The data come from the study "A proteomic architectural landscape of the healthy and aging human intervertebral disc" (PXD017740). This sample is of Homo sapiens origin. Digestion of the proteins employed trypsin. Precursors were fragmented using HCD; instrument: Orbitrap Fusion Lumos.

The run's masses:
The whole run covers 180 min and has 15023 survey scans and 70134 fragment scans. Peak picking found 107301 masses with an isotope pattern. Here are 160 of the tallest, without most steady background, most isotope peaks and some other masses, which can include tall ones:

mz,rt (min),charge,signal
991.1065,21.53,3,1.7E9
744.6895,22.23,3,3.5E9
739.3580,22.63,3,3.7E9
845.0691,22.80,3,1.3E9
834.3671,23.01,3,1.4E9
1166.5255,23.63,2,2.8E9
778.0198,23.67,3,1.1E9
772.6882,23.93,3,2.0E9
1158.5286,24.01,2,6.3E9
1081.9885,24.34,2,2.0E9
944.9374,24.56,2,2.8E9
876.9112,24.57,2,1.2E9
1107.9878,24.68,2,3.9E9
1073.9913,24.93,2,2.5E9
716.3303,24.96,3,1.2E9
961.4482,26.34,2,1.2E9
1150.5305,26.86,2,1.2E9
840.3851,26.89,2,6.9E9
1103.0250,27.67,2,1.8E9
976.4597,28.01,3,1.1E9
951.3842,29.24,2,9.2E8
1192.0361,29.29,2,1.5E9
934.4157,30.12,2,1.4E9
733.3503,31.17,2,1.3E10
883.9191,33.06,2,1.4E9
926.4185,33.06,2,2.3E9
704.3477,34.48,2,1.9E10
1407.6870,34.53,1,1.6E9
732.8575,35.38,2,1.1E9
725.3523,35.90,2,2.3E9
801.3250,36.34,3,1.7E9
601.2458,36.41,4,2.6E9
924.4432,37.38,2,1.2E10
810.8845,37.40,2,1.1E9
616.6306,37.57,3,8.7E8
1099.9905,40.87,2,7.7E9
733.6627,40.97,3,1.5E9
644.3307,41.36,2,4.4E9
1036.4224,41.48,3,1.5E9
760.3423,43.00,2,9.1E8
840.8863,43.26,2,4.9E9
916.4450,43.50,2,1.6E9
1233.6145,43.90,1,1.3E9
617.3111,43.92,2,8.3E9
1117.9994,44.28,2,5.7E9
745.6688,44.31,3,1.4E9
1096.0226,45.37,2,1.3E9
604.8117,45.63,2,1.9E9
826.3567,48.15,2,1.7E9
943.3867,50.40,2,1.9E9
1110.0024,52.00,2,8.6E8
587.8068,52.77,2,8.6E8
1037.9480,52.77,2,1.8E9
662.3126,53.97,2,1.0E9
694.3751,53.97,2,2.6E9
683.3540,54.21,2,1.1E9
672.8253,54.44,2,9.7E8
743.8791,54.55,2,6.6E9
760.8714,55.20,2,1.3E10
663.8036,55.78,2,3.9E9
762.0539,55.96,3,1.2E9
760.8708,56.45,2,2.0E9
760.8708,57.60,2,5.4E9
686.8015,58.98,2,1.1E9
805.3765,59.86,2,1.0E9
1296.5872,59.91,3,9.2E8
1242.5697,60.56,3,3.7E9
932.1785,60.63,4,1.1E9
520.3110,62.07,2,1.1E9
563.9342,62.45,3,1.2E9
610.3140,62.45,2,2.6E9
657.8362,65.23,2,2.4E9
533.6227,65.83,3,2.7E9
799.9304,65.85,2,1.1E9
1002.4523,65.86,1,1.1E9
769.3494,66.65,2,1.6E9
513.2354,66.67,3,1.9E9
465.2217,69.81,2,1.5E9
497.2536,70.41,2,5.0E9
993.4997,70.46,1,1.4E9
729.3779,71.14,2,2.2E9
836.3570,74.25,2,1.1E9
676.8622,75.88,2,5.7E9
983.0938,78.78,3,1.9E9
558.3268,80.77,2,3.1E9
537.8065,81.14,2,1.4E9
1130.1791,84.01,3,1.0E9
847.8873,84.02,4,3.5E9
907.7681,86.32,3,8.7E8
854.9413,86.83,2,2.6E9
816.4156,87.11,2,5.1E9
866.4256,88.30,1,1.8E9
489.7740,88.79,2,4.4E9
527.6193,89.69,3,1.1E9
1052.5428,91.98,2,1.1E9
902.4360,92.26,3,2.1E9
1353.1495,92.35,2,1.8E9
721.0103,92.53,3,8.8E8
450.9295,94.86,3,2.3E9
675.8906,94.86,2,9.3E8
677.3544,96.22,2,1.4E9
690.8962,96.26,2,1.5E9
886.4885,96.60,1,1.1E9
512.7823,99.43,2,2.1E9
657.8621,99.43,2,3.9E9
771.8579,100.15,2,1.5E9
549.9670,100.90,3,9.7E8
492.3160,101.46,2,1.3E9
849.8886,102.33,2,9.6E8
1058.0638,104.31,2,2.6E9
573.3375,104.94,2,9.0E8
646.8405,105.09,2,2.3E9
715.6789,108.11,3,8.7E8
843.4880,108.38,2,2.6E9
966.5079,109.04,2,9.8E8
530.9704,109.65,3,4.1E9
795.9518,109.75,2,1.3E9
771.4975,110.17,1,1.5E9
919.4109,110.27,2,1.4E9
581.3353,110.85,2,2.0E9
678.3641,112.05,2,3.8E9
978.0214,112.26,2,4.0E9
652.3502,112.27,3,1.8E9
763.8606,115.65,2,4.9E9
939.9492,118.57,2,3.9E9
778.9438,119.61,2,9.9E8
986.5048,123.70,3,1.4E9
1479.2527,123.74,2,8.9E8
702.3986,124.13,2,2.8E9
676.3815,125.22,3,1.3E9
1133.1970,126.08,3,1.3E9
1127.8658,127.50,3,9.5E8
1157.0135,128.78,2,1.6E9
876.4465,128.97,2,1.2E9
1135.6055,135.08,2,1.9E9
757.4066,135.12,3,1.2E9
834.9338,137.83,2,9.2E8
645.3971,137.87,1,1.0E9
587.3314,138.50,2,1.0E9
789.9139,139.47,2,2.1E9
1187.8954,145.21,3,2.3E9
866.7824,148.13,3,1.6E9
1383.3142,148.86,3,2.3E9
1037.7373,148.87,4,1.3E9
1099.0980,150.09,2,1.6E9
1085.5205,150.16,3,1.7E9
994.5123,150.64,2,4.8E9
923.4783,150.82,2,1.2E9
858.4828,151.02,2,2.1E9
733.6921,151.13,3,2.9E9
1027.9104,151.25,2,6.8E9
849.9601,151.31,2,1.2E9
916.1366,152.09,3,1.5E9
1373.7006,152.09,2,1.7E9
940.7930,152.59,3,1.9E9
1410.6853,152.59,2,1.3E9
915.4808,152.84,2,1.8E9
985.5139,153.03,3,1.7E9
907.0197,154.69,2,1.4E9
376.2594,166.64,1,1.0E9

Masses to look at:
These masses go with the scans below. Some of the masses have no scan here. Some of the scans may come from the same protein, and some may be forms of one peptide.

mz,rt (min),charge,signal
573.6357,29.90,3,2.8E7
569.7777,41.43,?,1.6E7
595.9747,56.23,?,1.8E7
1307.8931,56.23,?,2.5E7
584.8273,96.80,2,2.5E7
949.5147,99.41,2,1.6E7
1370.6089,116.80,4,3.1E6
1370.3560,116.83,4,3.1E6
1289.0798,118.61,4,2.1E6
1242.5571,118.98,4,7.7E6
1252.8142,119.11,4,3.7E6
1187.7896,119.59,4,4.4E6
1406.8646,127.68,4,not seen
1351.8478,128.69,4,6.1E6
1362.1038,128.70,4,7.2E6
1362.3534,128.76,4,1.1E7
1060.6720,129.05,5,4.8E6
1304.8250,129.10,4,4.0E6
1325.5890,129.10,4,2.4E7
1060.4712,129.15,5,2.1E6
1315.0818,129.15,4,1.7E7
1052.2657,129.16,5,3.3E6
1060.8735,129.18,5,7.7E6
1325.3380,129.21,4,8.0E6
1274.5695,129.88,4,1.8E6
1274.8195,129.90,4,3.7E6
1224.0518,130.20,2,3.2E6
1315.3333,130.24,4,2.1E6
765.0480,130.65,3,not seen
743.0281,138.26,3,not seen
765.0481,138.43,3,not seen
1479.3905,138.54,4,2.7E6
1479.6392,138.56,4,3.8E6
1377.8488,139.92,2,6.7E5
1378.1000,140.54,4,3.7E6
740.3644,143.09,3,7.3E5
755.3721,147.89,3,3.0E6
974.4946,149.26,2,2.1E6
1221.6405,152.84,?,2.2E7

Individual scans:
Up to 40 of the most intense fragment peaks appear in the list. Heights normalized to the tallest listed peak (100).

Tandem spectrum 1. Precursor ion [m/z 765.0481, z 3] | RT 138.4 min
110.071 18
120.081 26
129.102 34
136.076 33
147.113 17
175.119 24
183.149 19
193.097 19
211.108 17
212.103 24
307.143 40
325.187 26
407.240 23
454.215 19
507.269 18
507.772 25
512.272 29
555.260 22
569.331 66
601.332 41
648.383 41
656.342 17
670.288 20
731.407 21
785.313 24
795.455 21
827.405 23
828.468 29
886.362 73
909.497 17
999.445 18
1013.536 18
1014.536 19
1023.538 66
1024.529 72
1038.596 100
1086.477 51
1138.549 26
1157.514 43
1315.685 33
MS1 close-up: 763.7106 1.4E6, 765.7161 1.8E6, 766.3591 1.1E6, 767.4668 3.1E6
Peak assignments: 110.071 immonium H; 120.081 immonium F; 129.102 y1-H2O; 147.113 y1; 307.143 y2; 407.240 b3; 454.215 y3; 512.272 b8++; 555.260 y4; 648.383 b5; 670.288 y5; 785.313 y6; 795.455 b6; 886.362 y7; 909.497 b7; 999.445 y8; 1023.538 b8; 1086.477 y9; 1157.514 y10
Sequences that fit:
#1 VIH(+57.02)LQFNNIASITDDTFC(+57.02)K	45%
#2 (+57.02)-VIHLQFNNIASITDDTFC(+57.02)K	25%
The fragments leave the site open.

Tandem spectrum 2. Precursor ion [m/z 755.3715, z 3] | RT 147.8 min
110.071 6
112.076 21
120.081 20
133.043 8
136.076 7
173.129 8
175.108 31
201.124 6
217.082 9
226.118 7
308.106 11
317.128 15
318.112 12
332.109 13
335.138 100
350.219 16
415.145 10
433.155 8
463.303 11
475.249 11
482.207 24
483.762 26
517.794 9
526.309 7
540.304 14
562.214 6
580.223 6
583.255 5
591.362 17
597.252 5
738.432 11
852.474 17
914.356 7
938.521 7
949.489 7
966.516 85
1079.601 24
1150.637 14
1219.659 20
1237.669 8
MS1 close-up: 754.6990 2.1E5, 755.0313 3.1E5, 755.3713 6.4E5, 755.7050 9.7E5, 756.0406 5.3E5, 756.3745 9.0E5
Peak assignments: -
Sequences that fit: unknown

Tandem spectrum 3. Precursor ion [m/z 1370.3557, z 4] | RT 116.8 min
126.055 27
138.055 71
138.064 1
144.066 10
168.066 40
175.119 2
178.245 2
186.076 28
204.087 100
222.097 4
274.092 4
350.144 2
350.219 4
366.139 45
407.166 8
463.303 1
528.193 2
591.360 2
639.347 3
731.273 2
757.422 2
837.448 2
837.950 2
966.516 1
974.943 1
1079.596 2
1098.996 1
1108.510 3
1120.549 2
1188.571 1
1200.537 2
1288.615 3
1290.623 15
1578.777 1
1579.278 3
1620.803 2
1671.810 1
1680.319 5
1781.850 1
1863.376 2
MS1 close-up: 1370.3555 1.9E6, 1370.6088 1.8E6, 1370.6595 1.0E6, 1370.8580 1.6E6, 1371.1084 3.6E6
Peak assignments: 138.055 oxonium HexNAc fragment; 144.066 oxonium HexNAc fragment; 168.066 oxonium HexNAc-2H2O; 175.119 y1; 186.076 oxonium HexNAc-H2O; 204.087 oxonium HexNAc; 350.219 b3; 366.139 oxonium HexHexNAc; 463.303 b4; 528.193 oxonium Hex2HexNAc; 591.360 b5; 639.347 y5; 966.516 b8; 1079.596 b9; 1120.549 Y1+++; 1578.777 Y0++; 1579.278 Y0++ iso1; 1680.319 Y1++; 1781.850 Y2++
Sequences that fit:
#1 VIHLQFNNIASITDDTFC(+57.02)KANDTSYIR plus an N-glycan near 2321 Da; its composition is open, taking the precursor as the M+1 isotope peak	90%

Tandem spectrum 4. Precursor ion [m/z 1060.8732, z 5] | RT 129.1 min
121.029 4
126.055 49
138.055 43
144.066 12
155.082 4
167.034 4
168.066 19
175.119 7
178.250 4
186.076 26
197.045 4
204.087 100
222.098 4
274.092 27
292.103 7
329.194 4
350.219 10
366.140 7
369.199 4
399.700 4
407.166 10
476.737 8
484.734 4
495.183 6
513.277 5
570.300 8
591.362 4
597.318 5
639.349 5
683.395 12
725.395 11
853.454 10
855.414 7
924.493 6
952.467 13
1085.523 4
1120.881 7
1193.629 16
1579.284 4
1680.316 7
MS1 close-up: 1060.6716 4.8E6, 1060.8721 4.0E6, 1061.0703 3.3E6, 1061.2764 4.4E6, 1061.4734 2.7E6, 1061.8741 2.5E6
Peak assignments: -
Sequences that fit: unknown

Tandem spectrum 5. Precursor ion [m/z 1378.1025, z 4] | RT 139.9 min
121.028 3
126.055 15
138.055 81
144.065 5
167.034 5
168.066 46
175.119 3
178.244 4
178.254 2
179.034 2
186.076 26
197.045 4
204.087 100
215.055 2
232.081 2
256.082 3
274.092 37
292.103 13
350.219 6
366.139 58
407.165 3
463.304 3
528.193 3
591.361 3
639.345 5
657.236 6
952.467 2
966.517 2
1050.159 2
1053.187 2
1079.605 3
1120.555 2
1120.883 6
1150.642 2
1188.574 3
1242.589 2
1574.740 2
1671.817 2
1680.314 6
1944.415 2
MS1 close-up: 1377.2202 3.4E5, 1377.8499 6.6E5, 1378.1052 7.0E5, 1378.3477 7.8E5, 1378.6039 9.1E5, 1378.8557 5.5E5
Peak assignments: -
Sequences that fit: unassigned

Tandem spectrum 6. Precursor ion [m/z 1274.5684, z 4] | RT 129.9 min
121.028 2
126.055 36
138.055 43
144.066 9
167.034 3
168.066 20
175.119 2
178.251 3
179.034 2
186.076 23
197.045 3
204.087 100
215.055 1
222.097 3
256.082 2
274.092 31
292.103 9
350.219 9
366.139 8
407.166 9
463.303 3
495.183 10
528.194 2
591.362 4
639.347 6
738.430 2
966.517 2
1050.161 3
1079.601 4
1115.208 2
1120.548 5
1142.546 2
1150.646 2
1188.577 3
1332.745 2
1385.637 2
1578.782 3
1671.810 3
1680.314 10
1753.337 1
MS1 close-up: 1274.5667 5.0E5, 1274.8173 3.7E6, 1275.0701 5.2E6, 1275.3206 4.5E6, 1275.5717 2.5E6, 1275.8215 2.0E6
Peak assignments: 138.055 oxonium HexNAc fragment; 144.066 oxonium HexNAc fragment; 168.066 oxonium HexNAc-2H2O; 175.119 y1; 186.076 oxonium HexNAc-H2O; 204.087 oxonium HexNAc; 274.092 oxonium NeuAc-H2O; 292.103 oxonium NeuAc; 350.219 b3; 366.139 oxonium HexHexNAc; 463.303 b4; 528.194 oxonium Hex2HexNAc; 591.362 b5; 639.347 y5; 738.430 b6; 966.517 b8; 1079.601 b9; 1120.548 Y1+++; 1150.646 b10; 1332.745 b12-H2O; 1578.782 Y0++; 1680.314 Y1++; 1753.337 Y1+Fuc++
Sequences that fit:
#1 VIHLQFNNIASITDDTFC(+57.02)KAN(+1938.71)DTSYIR	90%

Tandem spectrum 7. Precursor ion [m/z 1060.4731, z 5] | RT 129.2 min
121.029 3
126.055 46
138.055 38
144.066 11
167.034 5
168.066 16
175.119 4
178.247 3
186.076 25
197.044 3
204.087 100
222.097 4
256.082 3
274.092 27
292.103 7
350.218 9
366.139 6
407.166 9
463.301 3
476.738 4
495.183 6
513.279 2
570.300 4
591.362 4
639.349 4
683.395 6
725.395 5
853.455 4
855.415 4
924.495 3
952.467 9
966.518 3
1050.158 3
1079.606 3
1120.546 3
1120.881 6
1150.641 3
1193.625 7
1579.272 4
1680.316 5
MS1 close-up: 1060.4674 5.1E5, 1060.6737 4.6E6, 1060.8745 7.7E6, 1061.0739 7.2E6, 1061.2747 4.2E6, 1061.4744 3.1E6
Peak assignments: -
Sequences that fit: no reliable match

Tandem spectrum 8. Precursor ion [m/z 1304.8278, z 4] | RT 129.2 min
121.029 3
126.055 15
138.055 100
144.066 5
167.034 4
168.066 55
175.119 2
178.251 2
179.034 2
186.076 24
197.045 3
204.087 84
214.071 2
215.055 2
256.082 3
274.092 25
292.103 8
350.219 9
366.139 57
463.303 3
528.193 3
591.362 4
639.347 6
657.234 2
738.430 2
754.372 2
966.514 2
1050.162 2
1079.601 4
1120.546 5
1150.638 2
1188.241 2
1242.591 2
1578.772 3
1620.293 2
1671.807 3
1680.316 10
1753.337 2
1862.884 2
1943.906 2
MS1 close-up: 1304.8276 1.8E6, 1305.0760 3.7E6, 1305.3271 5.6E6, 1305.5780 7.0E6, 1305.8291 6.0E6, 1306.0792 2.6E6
Peak assignments: 138.055 oxonium HexNAc fragment; 144.066 oxonium HexNAc fragment; 168.066 oxonium HexNAc-2H2O; 175.119 y1; 186.076 oxonium HexNAc-H2O; 204.087 oxonium HexNAc; 274.092 oxonium NeuAc-H2O; 292.103 oxonium NeuAc; 350.219 b3; 366.139 oxonium HexHexNAc; 463.303 b4; 528.193 oxonium Hex2HexNAc; 591.362 b5; 639.347 y5; 657.234 oxonium HexHexNAcNeuAc; 738.430 b6; 754.372 y6; 966.514 b8; 1079.601 b9; 1120.546 Y1+++; 1150.638 b10; 1188.241 Y2+++; 1578.772 Y0++; 1680.316 Y1++; 1753.337 Y1+Fuc++; 1862.884 Y3++; 1943.906 Y4++
Sequences that fit:
#1 VIHLQFNNIASITDDTFC(+57.02)KAN(+2059.73)DTSYIR	90%

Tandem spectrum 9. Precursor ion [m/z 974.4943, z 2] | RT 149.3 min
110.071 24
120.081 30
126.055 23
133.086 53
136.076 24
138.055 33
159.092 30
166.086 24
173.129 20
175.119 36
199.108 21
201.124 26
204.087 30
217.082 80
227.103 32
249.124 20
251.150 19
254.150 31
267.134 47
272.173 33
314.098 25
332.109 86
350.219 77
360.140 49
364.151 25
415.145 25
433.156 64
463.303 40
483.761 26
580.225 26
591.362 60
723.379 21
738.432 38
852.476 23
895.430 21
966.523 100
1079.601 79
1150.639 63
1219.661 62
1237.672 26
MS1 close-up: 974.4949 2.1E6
Peak assignments: 110.071 immonium H; 120.081 immonium F; 166.086 y1; 173.129 internal-SI-CO; 201.124 internal-SI; 217.082 internal-TD; 249.124 y2-H2O; 251.150 internal-IH; 267.134 y2; 314.098 internal-TDD-H2O; 332.109 internal-TDD; 350.219 b3; 364.151 y3-H2O; 433.156 internal-TDDT; 463.303 b4; 483.761 b8++; 580.225 y5-H2O; 591.362 b5; 738.432 b6; 852.476 b7; 966.523 b8; 1079.601 b9; 1150.639 b10; 1219.661 b11-H2O; 1237.672 b11
Sequences that fit:
#1 VIHLQFNNIASITDDTF	99%

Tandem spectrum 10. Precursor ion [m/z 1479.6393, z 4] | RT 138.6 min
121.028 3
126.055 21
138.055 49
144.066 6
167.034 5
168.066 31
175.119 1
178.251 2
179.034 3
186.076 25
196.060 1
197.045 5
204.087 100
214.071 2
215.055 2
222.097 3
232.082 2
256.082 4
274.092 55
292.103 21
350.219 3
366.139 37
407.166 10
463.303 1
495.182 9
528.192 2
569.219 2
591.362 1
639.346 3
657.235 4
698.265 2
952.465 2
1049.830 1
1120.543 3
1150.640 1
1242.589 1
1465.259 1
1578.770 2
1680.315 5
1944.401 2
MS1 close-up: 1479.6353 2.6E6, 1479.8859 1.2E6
Peak assignments: 138.055 oxonium HexNAc fragment; 144.066 oxonium HexNAc fragment; 168.066 oxonium HexNAc-2H2O; 175.119 y1; 186.076 oxonium HexNAc-H2O; 204.087 oxonium HexNAc; 274.092 oxonium NeuAc-H2O; 292.103 oxonium NeuAc; 350.219 b3; 366.139 oxonium HexHexNAc; 463.303 b4; 528.192 oxonium Hex2HexNAc; 591.362 b5; 639.346 y5; 657.235 oxonium HexHexNAcNeuAc; 1120.543 Y1+++; 1150.640 b10; 1578.770 Y0++; 1680.315 Y1++
Sequences that fit:
#1 VIHLQFNNIASITDDTFC(+57.02)KANDTSYIR, glycosylated (about 2758 Da of glycan, composition uncertain), taking the precursor as the M+1 isotope peak	90%

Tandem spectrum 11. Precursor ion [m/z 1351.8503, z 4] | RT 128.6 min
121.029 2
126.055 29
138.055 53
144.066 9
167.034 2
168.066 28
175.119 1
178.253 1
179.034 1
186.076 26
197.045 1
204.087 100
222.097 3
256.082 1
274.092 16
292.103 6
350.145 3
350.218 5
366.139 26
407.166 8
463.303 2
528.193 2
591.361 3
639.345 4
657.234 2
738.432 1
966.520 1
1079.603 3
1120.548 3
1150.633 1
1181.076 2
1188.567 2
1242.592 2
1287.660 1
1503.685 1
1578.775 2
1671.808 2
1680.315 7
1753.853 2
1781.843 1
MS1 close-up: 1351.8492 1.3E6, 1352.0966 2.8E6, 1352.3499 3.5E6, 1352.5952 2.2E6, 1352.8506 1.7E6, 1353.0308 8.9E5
Peak assignments: 138.055 oxonium HexNAc fragment; 144.066 oxonium HexNAc fragment; 168.066 oxonium HexNAc-2H2O; 175.119 y1; 186.076 oxonium HexNAc-H2O; 204.087 oxonium HexNAc; 274.092 oxonium NeuAc-H2O; 292.103 oxonium NeuAc; 350.218 b3; 366.139 oxonium HexHexNAc; 463.303 b4; 528.193 oxonium Hex2HexNAc; 591.361 b5; 639.345 y5; 657.234 oxonium HexHexNAcNeuAc; 738.432 b6; 966.520 b8; 1079.603 b9; 1120.548 Y1+++; 1150.633 b10; 1578.775 Y0++; 1680.315 Y1++; 1781.843 Y2++
Sequences that fit:
#1 VIHLQFNNIASITDDTFC(+57.02)KAN(+2245.80)DTSYIR via the M+2 peak	90%

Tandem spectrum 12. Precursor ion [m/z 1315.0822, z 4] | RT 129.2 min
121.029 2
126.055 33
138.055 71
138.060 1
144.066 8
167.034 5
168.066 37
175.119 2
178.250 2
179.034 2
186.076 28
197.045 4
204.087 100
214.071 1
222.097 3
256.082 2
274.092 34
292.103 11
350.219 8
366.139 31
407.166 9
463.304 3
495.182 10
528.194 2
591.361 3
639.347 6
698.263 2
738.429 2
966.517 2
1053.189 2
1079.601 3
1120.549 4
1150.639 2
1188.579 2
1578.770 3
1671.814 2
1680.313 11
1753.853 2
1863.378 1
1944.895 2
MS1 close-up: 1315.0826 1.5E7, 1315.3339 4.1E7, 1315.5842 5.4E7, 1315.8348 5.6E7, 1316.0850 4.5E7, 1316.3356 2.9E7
Peak assignments: 138.055 oxonium HexNAc fragment; 144.066 oxonium HexNAc fragment; 168.066 oxonium HexNAc-2H2O; 175.119 y1; 186.076 oxonium HexNAc-H2O; 204.087 oxonium HexNAc; 274.092 oxonium NeuAc-H2O; 292.103 oxonium NeuAc; 350.219 b3; 366.139 oxonium HexHexNAc; 463.304 b4; 528.194 oxonium Hex2HexNAc; 591.361 b5; 639.347 y5; 738.429 b6; 966.517 b8; 1079.601 b9; 1120.549 Y1+++; 1150.639 b10; 1578.770 Y0++; 1680.313 Y1++
Sequences that fit:
#1 VIHLQFNNIASITDDTFC(+57.02)KANDTSYIR plus an N-glycan near 2101 Da; its composition is open	90%

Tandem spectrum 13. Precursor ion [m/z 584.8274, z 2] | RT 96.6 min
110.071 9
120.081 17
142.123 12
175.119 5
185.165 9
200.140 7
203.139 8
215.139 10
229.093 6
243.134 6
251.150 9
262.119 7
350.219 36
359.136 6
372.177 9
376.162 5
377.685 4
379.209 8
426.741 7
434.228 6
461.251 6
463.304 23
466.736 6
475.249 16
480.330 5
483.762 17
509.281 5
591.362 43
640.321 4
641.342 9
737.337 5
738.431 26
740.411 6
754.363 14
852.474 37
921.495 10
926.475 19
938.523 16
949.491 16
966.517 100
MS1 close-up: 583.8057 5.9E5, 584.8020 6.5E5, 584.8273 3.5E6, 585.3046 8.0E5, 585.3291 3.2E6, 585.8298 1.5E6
Relative to scan 9, this peptide measures about 779.33 Da lighter. The peaks in common include that scan's b3, b4, b5, b6, b7, b8 and b8++.
Peak assignments: 110.071 immonium H; 120.081 immonium F; 185.165 a2; 203.139 y2; 229.093 internal-NN; 251.150 internal-IH; 262.119 internal-FN; 350.219 b3; 376.162 internal-FNN; 379.209 internal-HLQ; 426.741 b7++; 463.304 b4; 475.249 b8-NH3++; 483.762 b8++; 591.362 b5; 738.431 b6; 852.474 b7; 938.523 a8; 949.491 b8-NH3; 966.517 b8
Sequences that fit:
#1 VIHLQFNNIA	99%

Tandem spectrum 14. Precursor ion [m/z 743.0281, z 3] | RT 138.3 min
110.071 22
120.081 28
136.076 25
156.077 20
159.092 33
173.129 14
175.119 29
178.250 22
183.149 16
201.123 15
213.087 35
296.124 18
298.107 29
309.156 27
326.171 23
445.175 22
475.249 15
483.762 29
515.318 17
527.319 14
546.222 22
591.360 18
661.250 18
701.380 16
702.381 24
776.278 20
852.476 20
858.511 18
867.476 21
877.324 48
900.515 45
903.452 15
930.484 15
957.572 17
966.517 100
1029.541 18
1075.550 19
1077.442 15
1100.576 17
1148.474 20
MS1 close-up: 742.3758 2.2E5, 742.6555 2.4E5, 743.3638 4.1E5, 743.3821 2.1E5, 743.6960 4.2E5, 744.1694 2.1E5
Compared with scan 9, the neutral mass is about 279.09 Da heavier. The peaks in common include that scan's b5, b7, b8 and b8++. Moved by the same mass: scan 9's y1 to 445.175 (y3 here), y2 to 546.222 (y4 here).
Peak assignments: 110.071 immonium H; 120.081 immonium F; 173.129 internal-SI-CO; 201.123 internal-SI; 298.107 y2; 445.175 y3; 475.249 b8-NH3++; 483.762 b8++; 546.222 y4; 591.360 b5; 661.250 y5; 776.278 y6; 852.476 b7; 877.324 y7; 966.517 b8; 1077.442 y9; 1148.474 y10
Sequences that fit:
#1 VIHLQFNNIASITDDTFC(+47.98)K	90%

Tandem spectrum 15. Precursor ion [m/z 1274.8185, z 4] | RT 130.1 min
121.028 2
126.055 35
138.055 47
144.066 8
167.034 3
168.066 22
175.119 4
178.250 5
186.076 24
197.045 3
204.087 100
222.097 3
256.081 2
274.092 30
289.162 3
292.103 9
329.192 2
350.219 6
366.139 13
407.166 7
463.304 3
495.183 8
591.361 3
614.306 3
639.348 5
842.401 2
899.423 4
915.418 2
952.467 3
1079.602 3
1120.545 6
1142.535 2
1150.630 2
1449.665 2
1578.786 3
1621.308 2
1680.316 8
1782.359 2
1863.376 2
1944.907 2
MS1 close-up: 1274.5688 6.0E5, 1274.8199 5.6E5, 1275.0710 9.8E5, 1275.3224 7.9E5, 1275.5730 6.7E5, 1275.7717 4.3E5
Peak assignments: 138.055 oxonium HexNAc fragment; 144.066 oxonium HexNAc fragment; 168.066 oxonium HexNAc-2H2O; 175.119 y1; 186.076 oxonium HexNAc-H2O; 204.087 oxonium HexNAc; 274.092 oxonium NeuAc-H2O; 292.103 oxonium NeuAc; 350.219 b3; 366.139 oxonium HexHexNAc; 463.304 b4; 591.361 b5; 639.348 y5; 1079.602 b9; 1120.545 Y1+++; 1150.630 b10; 1578.786 Y0++; 1680.316 Y1++
Sequences that fit:
#1 VIHLQFNNIASITDDTFC(+57.02)KAN(+1938.71)DTSYIR via the M+1 peak	90%

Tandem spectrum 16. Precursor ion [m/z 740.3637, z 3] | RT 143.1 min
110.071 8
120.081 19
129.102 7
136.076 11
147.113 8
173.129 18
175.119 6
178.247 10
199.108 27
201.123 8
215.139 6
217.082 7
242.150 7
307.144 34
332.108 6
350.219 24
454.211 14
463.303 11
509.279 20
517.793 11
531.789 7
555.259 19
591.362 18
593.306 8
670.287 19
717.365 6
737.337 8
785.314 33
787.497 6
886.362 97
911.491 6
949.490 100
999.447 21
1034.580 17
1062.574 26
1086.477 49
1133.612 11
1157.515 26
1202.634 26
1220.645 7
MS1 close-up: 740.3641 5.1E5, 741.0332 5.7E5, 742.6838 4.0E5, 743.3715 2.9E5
Peak assignments: 110.071 immonium H; 120.081 immonium F; 129.102 y1-H2O; 147.113 y1; 173.129 internal-SI-CO; 201.123 internal-SI; 215.139 internal-IT; 217.082 internal-TD; 242.150 internal-LQ; 307.144 y2; 332.108 internal-TDD; 350.219 b3; 454.211 y3; 463.303 b4; 531.789 b9++; 555.259 y4; 591.362 b5; 670.287 y5; 785.314 y6; 886.362 y7; 949.490 b8; 999.447 y8; 1034.580 a9; 1062.574 b9; 1086.477 y9; 1133.612 b10; 1157.515 y10; 1202.634 b11-H2O; 1220.645 b11
Sequences that fit:
#1 VIHLQFN(-17.03)NIASITDDTFC(+57.02)K	35%
#2 VIHLQFNN(-17.03)IASITDDTFC(+57.02)K	35%
The fragments leave the site open.

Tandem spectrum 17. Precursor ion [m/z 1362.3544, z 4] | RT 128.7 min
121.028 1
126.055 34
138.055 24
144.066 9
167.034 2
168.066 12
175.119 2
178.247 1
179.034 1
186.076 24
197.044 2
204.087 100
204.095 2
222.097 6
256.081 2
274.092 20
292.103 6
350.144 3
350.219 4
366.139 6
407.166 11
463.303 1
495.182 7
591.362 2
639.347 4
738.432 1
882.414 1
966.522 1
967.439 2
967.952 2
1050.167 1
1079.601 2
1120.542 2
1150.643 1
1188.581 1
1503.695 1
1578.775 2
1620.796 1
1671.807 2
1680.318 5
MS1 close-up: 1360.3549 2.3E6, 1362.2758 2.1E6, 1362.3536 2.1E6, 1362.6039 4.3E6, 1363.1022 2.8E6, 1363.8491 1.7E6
Peak assignments: 138.055 oxonium HexNAc fragment; 144.066 oxonium HexNAc fragment; 168.066 oxonium HexNAc-2H2O; 175.119 y1; 186.076 oxonium HexNAc-H2O; 204.087 oxonium HexNAc; 274.092 oxonium NeuAc-H2O; 292.103 oxonium NeuAc; 350.219 b3; 366.139 oxonium HexHexNAc; 463.303 b4; 591.362 b5; 639.347 y5; 738.432 b6; 966.522 b8; 1079.601 b9; 1120.542 Y1+++; 1150.643 b10; 1578.775 Y0++; 1680.318 Y1++
Sequences that fit:
#1 VIHLQFNNIASITDDTFC(+57.02)KANDTSYIR carrying about 2288 Da of N-glycan of unsettled composition, taking the precursor as the M+2 isotope peak	90%

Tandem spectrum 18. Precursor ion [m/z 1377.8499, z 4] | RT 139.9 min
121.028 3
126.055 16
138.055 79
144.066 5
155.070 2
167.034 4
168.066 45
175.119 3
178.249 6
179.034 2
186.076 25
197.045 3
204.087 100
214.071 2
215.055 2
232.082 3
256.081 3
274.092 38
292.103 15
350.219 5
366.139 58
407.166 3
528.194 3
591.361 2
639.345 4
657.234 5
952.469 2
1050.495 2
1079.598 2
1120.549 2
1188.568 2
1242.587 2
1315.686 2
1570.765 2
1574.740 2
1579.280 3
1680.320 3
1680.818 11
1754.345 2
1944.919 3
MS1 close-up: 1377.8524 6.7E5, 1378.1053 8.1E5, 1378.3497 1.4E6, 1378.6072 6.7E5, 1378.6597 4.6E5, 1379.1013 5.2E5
Peak assignments: -
Sequences that fit: unidentified

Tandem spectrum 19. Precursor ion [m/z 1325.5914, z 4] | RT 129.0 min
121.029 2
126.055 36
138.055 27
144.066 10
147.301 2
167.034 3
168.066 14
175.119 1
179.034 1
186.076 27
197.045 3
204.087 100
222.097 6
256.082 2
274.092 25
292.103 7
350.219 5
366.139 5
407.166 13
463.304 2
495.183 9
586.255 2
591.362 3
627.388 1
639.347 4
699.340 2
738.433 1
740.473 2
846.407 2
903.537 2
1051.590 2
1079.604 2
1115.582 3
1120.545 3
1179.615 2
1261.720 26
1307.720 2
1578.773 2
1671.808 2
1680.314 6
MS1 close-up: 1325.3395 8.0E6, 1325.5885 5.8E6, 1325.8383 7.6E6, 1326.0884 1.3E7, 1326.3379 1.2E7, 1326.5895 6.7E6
Peak assignments: 138.055 oxonium HexNAc fragment; 144.066 oxonium HexNAc fragment; 168.066 oxonium HexNAc-2H2O; 175.119 y1; 186.076 oxonium HexNAc-H2O; 204.087 oxonium HexNAc; 350.219 b3; 366.139 oxonium HexHexNAc; 463.304 b4; 591.362 b5; 639.347 y5; 738.433 b6; 1079.604 b9; 1120.545 Y1+++; 1578.773 Y0++; 1680.314 Y1++
Sequences that fit:
#1 VIHLQFNNIASITDDTFC(+57.02)KANDTSYIR carrying about 2143 Da of N-glycan of unsettled composition	90%

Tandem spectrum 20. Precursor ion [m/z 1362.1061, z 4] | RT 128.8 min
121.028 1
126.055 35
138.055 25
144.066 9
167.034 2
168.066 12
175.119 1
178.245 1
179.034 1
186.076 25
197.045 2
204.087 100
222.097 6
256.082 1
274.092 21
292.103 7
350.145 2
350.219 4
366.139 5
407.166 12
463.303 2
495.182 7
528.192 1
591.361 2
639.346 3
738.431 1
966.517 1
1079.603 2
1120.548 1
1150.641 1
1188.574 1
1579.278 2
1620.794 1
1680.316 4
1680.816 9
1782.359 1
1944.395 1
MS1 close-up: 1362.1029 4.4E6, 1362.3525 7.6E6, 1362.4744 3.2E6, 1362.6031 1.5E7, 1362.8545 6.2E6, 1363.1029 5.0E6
Peak assignments: -
Sequences that fit: no peptide assigned

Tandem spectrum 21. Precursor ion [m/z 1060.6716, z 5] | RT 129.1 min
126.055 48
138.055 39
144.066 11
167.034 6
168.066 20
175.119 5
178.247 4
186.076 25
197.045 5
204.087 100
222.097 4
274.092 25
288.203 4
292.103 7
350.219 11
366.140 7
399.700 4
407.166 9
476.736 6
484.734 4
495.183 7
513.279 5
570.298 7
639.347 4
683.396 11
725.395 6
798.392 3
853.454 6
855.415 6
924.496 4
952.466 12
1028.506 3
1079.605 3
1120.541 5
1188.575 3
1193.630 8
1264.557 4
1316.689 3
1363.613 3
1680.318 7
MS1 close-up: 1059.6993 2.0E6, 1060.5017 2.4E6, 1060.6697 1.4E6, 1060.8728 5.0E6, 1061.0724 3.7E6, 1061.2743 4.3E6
Peak assignments: -
Sequences that fit: none found

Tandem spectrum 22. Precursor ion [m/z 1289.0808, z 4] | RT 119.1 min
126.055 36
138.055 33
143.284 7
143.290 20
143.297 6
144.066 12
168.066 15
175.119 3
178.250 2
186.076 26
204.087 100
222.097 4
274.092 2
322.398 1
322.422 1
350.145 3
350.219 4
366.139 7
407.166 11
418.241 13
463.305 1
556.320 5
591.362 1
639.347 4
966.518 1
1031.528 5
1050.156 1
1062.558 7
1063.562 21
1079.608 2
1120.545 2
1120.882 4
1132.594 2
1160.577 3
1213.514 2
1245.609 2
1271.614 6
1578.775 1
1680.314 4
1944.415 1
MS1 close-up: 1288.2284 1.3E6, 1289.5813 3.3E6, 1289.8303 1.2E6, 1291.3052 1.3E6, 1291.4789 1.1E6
Peak assignments: 138.055 oxonium HexNAc fragment; 144.066 oxonium HexNAc fragment; 168.066 oxonium HexNAc-2H2O; 175.119 y1; 186.076 oxonium HexNAc-H2O; 204.087 oxonium HexNAc; 350.219 b3; 366.139 oxonium HexHexNAc; 463.305 b4; 591.362 b5; 639.347 y5; 966.518 b8; 1079.608 b9; 1120.545 Y1+++; 1120.882 Y1+++ iso1; 1578.775 Y0++; 1680.314 Y1++
Sequences that fit:
#1 VIHLQFNNIASITDDTFC(+57.02)KANDTSYIR with an N-glycan of about 1997 Da, composition not settled	90%

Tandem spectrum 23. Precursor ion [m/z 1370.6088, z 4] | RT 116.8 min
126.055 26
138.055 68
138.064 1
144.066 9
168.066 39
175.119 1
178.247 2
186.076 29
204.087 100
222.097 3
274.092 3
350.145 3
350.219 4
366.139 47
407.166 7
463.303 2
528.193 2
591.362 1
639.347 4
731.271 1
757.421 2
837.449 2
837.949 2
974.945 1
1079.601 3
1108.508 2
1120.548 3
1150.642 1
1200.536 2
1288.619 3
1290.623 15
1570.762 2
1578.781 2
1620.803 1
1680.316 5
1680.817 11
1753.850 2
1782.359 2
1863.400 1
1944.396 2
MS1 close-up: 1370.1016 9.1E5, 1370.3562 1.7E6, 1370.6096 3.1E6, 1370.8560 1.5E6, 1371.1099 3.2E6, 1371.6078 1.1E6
Peak assignments: 138.055 oxonium HexNAc fragment; 144.066 oxonium HexNAc fragment; 168.066 oxonium HexNAc-2H2O; 175.119 y1; 186.076 oxonium HexNAc-H2O; 204.087 oxonium HexNAc; 350.219 b3; 366.139 oxonium HexHexNAc; 463.303 b4; 528.193 oxonium Hex2HexNAc; 591.362 b5; 639.347 y5; 1079.601 b9; 1120.548 Y1+++; 1150.642 b10; 1578.781 Y0++; 1680.316 Y1++; 1680.817 Y1++ iso1
Sequences that fit:
#1 VIHLQFNNIASITDDTFC(+57.02)KANDTSYIR, glycosylated (about 2321 Da of glycan, composition uncertain), taking the precursor as the M+2 isotope peak	90%

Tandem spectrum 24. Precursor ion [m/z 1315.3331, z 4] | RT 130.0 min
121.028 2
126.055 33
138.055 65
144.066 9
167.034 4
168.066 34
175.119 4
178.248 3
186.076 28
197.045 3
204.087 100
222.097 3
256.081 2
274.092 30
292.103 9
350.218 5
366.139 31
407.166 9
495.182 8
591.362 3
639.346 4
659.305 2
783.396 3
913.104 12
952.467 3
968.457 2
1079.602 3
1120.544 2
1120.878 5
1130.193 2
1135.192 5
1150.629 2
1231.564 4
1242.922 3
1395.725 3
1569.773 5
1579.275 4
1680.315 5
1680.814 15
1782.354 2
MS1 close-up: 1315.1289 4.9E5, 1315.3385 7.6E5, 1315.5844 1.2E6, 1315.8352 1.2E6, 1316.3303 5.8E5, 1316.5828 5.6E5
Peak assignments: -
Sequences that fit: none found

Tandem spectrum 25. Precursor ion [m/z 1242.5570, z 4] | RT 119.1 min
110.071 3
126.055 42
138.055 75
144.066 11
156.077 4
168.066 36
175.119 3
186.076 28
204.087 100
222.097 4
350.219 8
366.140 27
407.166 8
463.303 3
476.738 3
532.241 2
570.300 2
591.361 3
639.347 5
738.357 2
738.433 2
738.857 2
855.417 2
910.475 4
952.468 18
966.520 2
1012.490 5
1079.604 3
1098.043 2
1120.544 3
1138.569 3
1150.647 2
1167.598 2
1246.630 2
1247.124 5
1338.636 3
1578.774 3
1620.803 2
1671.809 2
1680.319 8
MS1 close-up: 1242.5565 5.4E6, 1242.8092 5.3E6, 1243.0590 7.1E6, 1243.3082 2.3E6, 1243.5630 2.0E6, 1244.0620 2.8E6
Peak assignments: 110.071 immonium H; 138.055 oxonium HexNAc fragment; 144.066 oxonium HexNAc fragment; 168.066 oxonium HexNAc-2H2O; 175.119 y1; 186.076 oxonium HexNAc-H2O; 204.087 oxonium HexNAc; 350.219 b3; 366.140 oxonium HexHexNAc; 463.303 b4; 591.361 b5; 639.347 y5; 738.357 y12++; 738.433 b6; 738.857 y12++ iso1; 966.520 b8; 1079.604 b9; 1120.544 Y1+++; 1150.647 b10; 1338.636 y23-H2O++; 1578.774 Y0++; 1680.319 Y1++
Sequences that fit:
#1 VIHLQFNNIASITDDTFC(+57.02)KANDTSYIR, glycosylated (about 1810 Da of glycan, composition uncertain), taking the precursor as the M+1 isotope peak	90%

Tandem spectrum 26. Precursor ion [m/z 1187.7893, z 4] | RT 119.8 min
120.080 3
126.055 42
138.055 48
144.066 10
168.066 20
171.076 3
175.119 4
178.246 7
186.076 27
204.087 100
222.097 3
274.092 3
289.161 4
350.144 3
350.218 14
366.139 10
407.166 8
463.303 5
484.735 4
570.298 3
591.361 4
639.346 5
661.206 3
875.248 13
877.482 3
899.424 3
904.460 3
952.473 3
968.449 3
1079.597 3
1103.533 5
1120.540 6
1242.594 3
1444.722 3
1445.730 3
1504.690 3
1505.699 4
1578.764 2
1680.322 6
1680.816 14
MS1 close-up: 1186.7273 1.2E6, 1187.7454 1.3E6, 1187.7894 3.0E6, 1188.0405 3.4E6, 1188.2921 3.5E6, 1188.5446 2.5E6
Peak assignments: 120.080 immonium F; 138.055 oxonium HexNAc fragment; 144.066 oxonium HexNAc fragment; 168.066 oxonium HexNAc-2H2O; 175.119 y1; 186.076 oxonium HexNAc-H2O; 204.087 oxonium HexNAc; 350.218 b3; 366.139 oxonium HexHexNAc; 463.303 b4; 591.361 b5; 639.346 y5; 1079.597 b9; 1120.540 Y1+++; 1578.764 Y0++; 1680.322 Y1++; 1680.816 Y1++ iso1
Sequences that fit:
#1 VIHLQFNNIASITDDTFC(+57.02)KANDTSYIR plus an N-glycan near 1591 Da; its composition is open, taking the precursor as the M+1 isotope peak	90%

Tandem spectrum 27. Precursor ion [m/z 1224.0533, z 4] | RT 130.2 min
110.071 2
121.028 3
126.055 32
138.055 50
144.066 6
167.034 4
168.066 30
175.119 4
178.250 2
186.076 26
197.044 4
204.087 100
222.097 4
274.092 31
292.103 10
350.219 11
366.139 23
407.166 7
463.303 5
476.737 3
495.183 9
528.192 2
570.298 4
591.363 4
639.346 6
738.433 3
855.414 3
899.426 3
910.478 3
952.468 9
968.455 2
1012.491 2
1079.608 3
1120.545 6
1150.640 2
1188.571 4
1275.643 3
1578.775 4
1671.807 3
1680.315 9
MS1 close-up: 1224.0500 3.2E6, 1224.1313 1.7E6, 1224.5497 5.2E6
Peak assignments: 110.071 immonium H; 138.055 oxonium HexNAc fragment; 144.066 oxonium HexNAc fragment; 168.066 oxonium HexNAc-2H2O; 175.119 y1; 186.076 oxonium HexNAc-H2O; 204.087 oxonium HexNAc; 274.092 oxonium NeuAc-H2O; 292.103 oxonium NeuAc; 350.219 b3; 366.139 oxonium HexHexNAc; 463.303 b4; 528.192 oxonium Hex2HexNAc; 591.363 b5; 639.346 y5; 738.433 b6; 1079.608 b9; 1120.545 Y1+++; 1150.640 b10; 1578.775 Y0++; 1680.315 Y1++
Sequences that fit:
#1 VIHLQFNNIASITDDTFC(+57.02)KAN(+1735.63)DTSYIR via the M+1 peak	90%

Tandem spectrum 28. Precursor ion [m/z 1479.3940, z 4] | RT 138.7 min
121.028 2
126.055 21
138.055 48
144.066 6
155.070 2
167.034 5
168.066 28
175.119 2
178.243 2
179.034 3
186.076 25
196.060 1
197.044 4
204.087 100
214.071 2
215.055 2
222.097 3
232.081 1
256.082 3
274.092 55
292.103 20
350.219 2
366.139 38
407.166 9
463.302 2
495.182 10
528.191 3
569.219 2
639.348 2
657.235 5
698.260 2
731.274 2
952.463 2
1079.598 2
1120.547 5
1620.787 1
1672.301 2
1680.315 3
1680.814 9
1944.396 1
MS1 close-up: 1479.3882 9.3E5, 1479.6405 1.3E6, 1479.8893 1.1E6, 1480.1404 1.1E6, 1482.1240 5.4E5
Peak assignments: -
Sequences that fit: not identified

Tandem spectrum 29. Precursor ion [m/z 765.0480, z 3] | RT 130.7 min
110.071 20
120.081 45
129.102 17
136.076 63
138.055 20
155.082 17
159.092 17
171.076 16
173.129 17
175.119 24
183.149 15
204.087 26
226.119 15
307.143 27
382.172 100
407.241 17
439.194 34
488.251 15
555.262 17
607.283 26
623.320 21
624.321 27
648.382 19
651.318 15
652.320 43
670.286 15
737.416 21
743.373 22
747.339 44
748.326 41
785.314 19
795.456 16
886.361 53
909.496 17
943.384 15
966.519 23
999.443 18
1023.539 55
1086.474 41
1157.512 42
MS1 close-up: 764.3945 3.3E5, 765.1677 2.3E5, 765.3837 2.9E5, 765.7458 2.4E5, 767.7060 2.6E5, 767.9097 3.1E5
Peak assignments: 110.071 immonium H; 120.081 immonium F; 129.102 y1-H2O; 307.143 y2; 407.241 b3; 555.262 y4; 648.382 b5; 670.286 y5; 785.314 y6; 795.456 b6; 886.361 y7; 909.496 b7; 999.443 y8; 1023.539 b8; 1086.474 y9; 1157.512 y10
Sequences that fit:
#1 VIH(+57.02)LQFNNIASITDDTFC(+57.02)K	55%
#2 (+57.02)-VIHLQFNNIASITDDTFC(+57.02)K	15%
The fragments leave the site open.

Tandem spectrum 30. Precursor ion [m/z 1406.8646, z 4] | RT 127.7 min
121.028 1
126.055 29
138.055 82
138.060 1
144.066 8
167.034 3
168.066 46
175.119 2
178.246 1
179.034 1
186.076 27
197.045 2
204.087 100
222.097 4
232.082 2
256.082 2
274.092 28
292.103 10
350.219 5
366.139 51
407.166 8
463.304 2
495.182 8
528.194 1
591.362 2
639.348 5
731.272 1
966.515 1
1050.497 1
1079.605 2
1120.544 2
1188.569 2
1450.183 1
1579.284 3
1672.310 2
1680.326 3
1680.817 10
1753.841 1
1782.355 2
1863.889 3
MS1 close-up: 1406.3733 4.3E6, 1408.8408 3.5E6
Peak assignments: -
Sequences that fit: no reliable match

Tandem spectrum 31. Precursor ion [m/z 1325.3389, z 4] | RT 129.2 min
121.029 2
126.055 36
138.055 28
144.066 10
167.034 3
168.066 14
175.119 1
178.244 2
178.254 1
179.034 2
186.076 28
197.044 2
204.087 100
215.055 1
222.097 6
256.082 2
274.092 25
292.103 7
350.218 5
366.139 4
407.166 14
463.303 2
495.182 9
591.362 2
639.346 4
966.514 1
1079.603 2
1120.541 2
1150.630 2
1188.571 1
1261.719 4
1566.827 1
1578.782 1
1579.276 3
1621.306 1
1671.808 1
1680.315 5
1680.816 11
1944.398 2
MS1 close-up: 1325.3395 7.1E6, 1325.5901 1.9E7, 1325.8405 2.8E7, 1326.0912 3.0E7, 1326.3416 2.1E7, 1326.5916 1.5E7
Peak assignments: 138.055 oxonium HexNAc fragment; 144.066 oxonium HexNAc fragment; 168.066 oxonium HexNAc-2H2O; 175.119 y1; 186.076 oxonium HexNAc-H2O; 204.087 oxonium HexNAc; 274.092 oxonium NeuAc-H2O; 292.103 oxonium NeuAc; 350.218 b3; 366.139 oxonium HexHexNAc; 463.303 b4; 591.362 b5; 639.346 y5; 966.514 b8; 1079.603 b9; 1120.541 Y1+++; 1150.630 b10; 1566.827 b14; 1578.782 Y0++; 1579.276 Y0++ iso1; 1680.315 Y1++; 1680.816 Y1++ iso1
Sequences that fit:
#1 VIHLQFNNIASITDDTFC(+57.02)KANDTSYIR with an N-glycan of about 2142 Da, composition not settled	90%

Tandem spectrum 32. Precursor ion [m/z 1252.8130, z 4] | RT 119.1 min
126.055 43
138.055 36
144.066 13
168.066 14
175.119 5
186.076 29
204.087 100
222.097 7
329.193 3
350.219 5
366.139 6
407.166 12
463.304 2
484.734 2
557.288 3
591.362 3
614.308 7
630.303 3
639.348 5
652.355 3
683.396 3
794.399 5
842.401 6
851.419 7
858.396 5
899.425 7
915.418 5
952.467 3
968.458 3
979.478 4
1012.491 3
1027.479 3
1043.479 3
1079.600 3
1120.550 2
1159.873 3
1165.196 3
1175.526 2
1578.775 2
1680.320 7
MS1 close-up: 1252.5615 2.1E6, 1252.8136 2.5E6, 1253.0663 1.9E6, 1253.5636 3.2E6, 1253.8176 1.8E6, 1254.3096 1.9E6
Peak assignments: 138.055 oxonium HexNAc fragment; 144.066 oxonium HexNAc fragment; 168.066 oxonium HexNAc-2H2O; 175.119 y1; 186.076 oxonium HexNAc-H2O; 204.087 oxonium HexNAc; 350.219 b3; 366.139 oxonium HexHexNAc; 463.304 b4; 591.362 b5; 639.348 y5; 1079.600 b9; 1120.550 Y1+++; 1578.775 Y0++; 1680.320 Y1++
Sequences that fit:
#1 VIHLQFNNIASITDDTFC(+57.02)KANDTSYIR, glycosylated (about 1851 Da of glycan, composition uncertain), taking the precursor as the M+1 isotope peak	90%

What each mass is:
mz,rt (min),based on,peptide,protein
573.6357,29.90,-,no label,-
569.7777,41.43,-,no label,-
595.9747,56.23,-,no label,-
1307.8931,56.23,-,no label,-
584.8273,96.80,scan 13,VIHLQFNNIA,OGN
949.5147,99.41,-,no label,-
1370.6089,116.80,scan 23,"VIHLQFNNIASITDDTFC(+57.02)KANDTSYIR, glycosylated (about 2321 Da of glycan, composition uncertain), taking the precursor as the M+2 isotope peak",OGN
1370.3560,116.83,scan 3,"VIHLQFNNIASITDDTFC(+57.02)KANDTSYIR with an N-glycan of about 2321 Da, composition not settled, taking the precursor as the M+1 isotope peak",OGN
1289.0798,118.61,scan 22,"VIHLQFNNIASITDDTFC(+57.02)KANDTSYIR, glycosylated (about 1997 Da of glycan, composition uncertain)",OGN
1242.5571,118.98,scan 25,"VIHLQFNNIASITDDTFC(+57.02)KANDTSYIR plus an N-glycan near 1810 Da; its composition is open, taking the precursor as the M+1 isotope peak",OGN
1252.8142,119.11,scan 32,"VIHLQFNNIASITDDTFC(+57.02)KANDTSYIR plus an N-glycan near 1851 Da; its composition is open, taking the precursor as the M+1 isotope peak",OGN
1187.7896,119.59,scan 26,"VIHLQFNNIASITDDTFC(+57.02)KANDTSYIR with an N-glycan of about 1591 Da, composition not settled, taking the precursor as the M+1 isotope peak",OGN
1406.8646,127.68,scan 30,no label,-
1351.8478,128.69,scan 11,VIHLQFNNIASITDDTFC(+57.02)KAN(+2245.80)DTSYIR via the M+2 peak,OGN
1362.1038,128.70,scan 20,no label,-
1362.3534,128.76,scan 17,"VIHLQFNNIASITDDTFC(+57.02)KANDTSYIR carrying about 2288 Da of N-glycan of unsettled composition, taking the precursor as the M+2 isotope peak",OGN
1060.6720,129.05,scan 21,no label,-
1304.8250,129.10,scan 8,VIHLQFNNIASITDDTFC(+57.02)KAN(+2059.73)DTSYIR,OGN
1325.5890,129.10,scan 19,"VIHLQFNNIASITDDTFC(+57.02)KANDTSYIR, glycosylated (about 2143 Da of glycan, composition uncertain)",OGN
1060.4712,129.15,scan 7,no label,-
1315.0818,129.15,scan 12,VIHLQFNNIASITDDTFC(+57.02)KANDTSYIR carrying about 2101 Da of N-glycan of unsettled composition,OGN
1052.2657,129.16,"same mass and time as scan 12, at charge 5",VIHLQFNNIASITDDTFC(+57.02)KANDTSYIR plus an N-glycan near 2101 Da; its composition is open,OGN
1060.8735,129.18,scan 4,no label,-
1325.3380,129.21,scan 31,"VIHLQFNNIASITDDTFC(+57.02)KANDTSYIR, glycosylated (about 2142 Da of glycan, composition uncertain)",OGN
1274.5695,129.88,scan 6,VIHLQFNNIASITDDTFC(+57.02)KAN(+1938.71)DTSYIR,OGN
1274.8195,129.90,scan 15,VIHLQFNNIASITDDTFC(+57.02)KAN(+1938.71)DTSYIR via the M+1 peak,OGN
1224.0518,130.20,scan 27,VIHLQFNNIASITDDTFC(+57.02)KAN(+1735.63)DTSYIR via the M+1 peak,OGN
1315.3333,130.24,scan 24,no label,-
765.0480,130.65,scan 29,VIH(+57.02)LQFNNIASITDDTFC(+57.02)K (uncertain),"OGN, if the peptide is right"
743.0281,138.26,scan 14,VIHLQFNNIASITDDTFC(+47.98)K,OGN
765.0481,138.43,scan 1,VIH(+57.02)LQFNNIASITDDTFC(+57.02)K (only a guess),"OGN, if the peptide is right"
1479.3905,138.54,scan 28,no label,-
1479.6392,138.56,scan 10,"VIHLQFNNIASITDDTFC(+57.02)KANDTSYIR plus an N-glycan near 2758 Da; its composition is open, taking the precursor as the M+1 isotope peak",OGN
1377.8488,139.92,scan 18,no label,-
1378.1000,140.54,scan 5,no label,-
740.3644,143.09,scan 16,VIHLQFN(-17.03)NIASITDDTFC(+57.02)K (only a guess),"OGN, if the peptide is right"
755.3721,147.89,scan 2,no label,-
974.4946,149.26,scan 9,VIHLQFNNIASITDDTF,OGN
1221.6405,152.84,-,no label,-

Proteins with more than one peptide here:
- Scans 3, 6, 8, 9, 10, 11, 12, 13, 14, 15, 17, 19, 22, 23, 25, 26, 27, 31 and 32: 4 peptides of Mimecan (OGN, P20774). These scans cover residues 238-264 of its 298 residues. Scans 1, 16 and 29 may belong here too.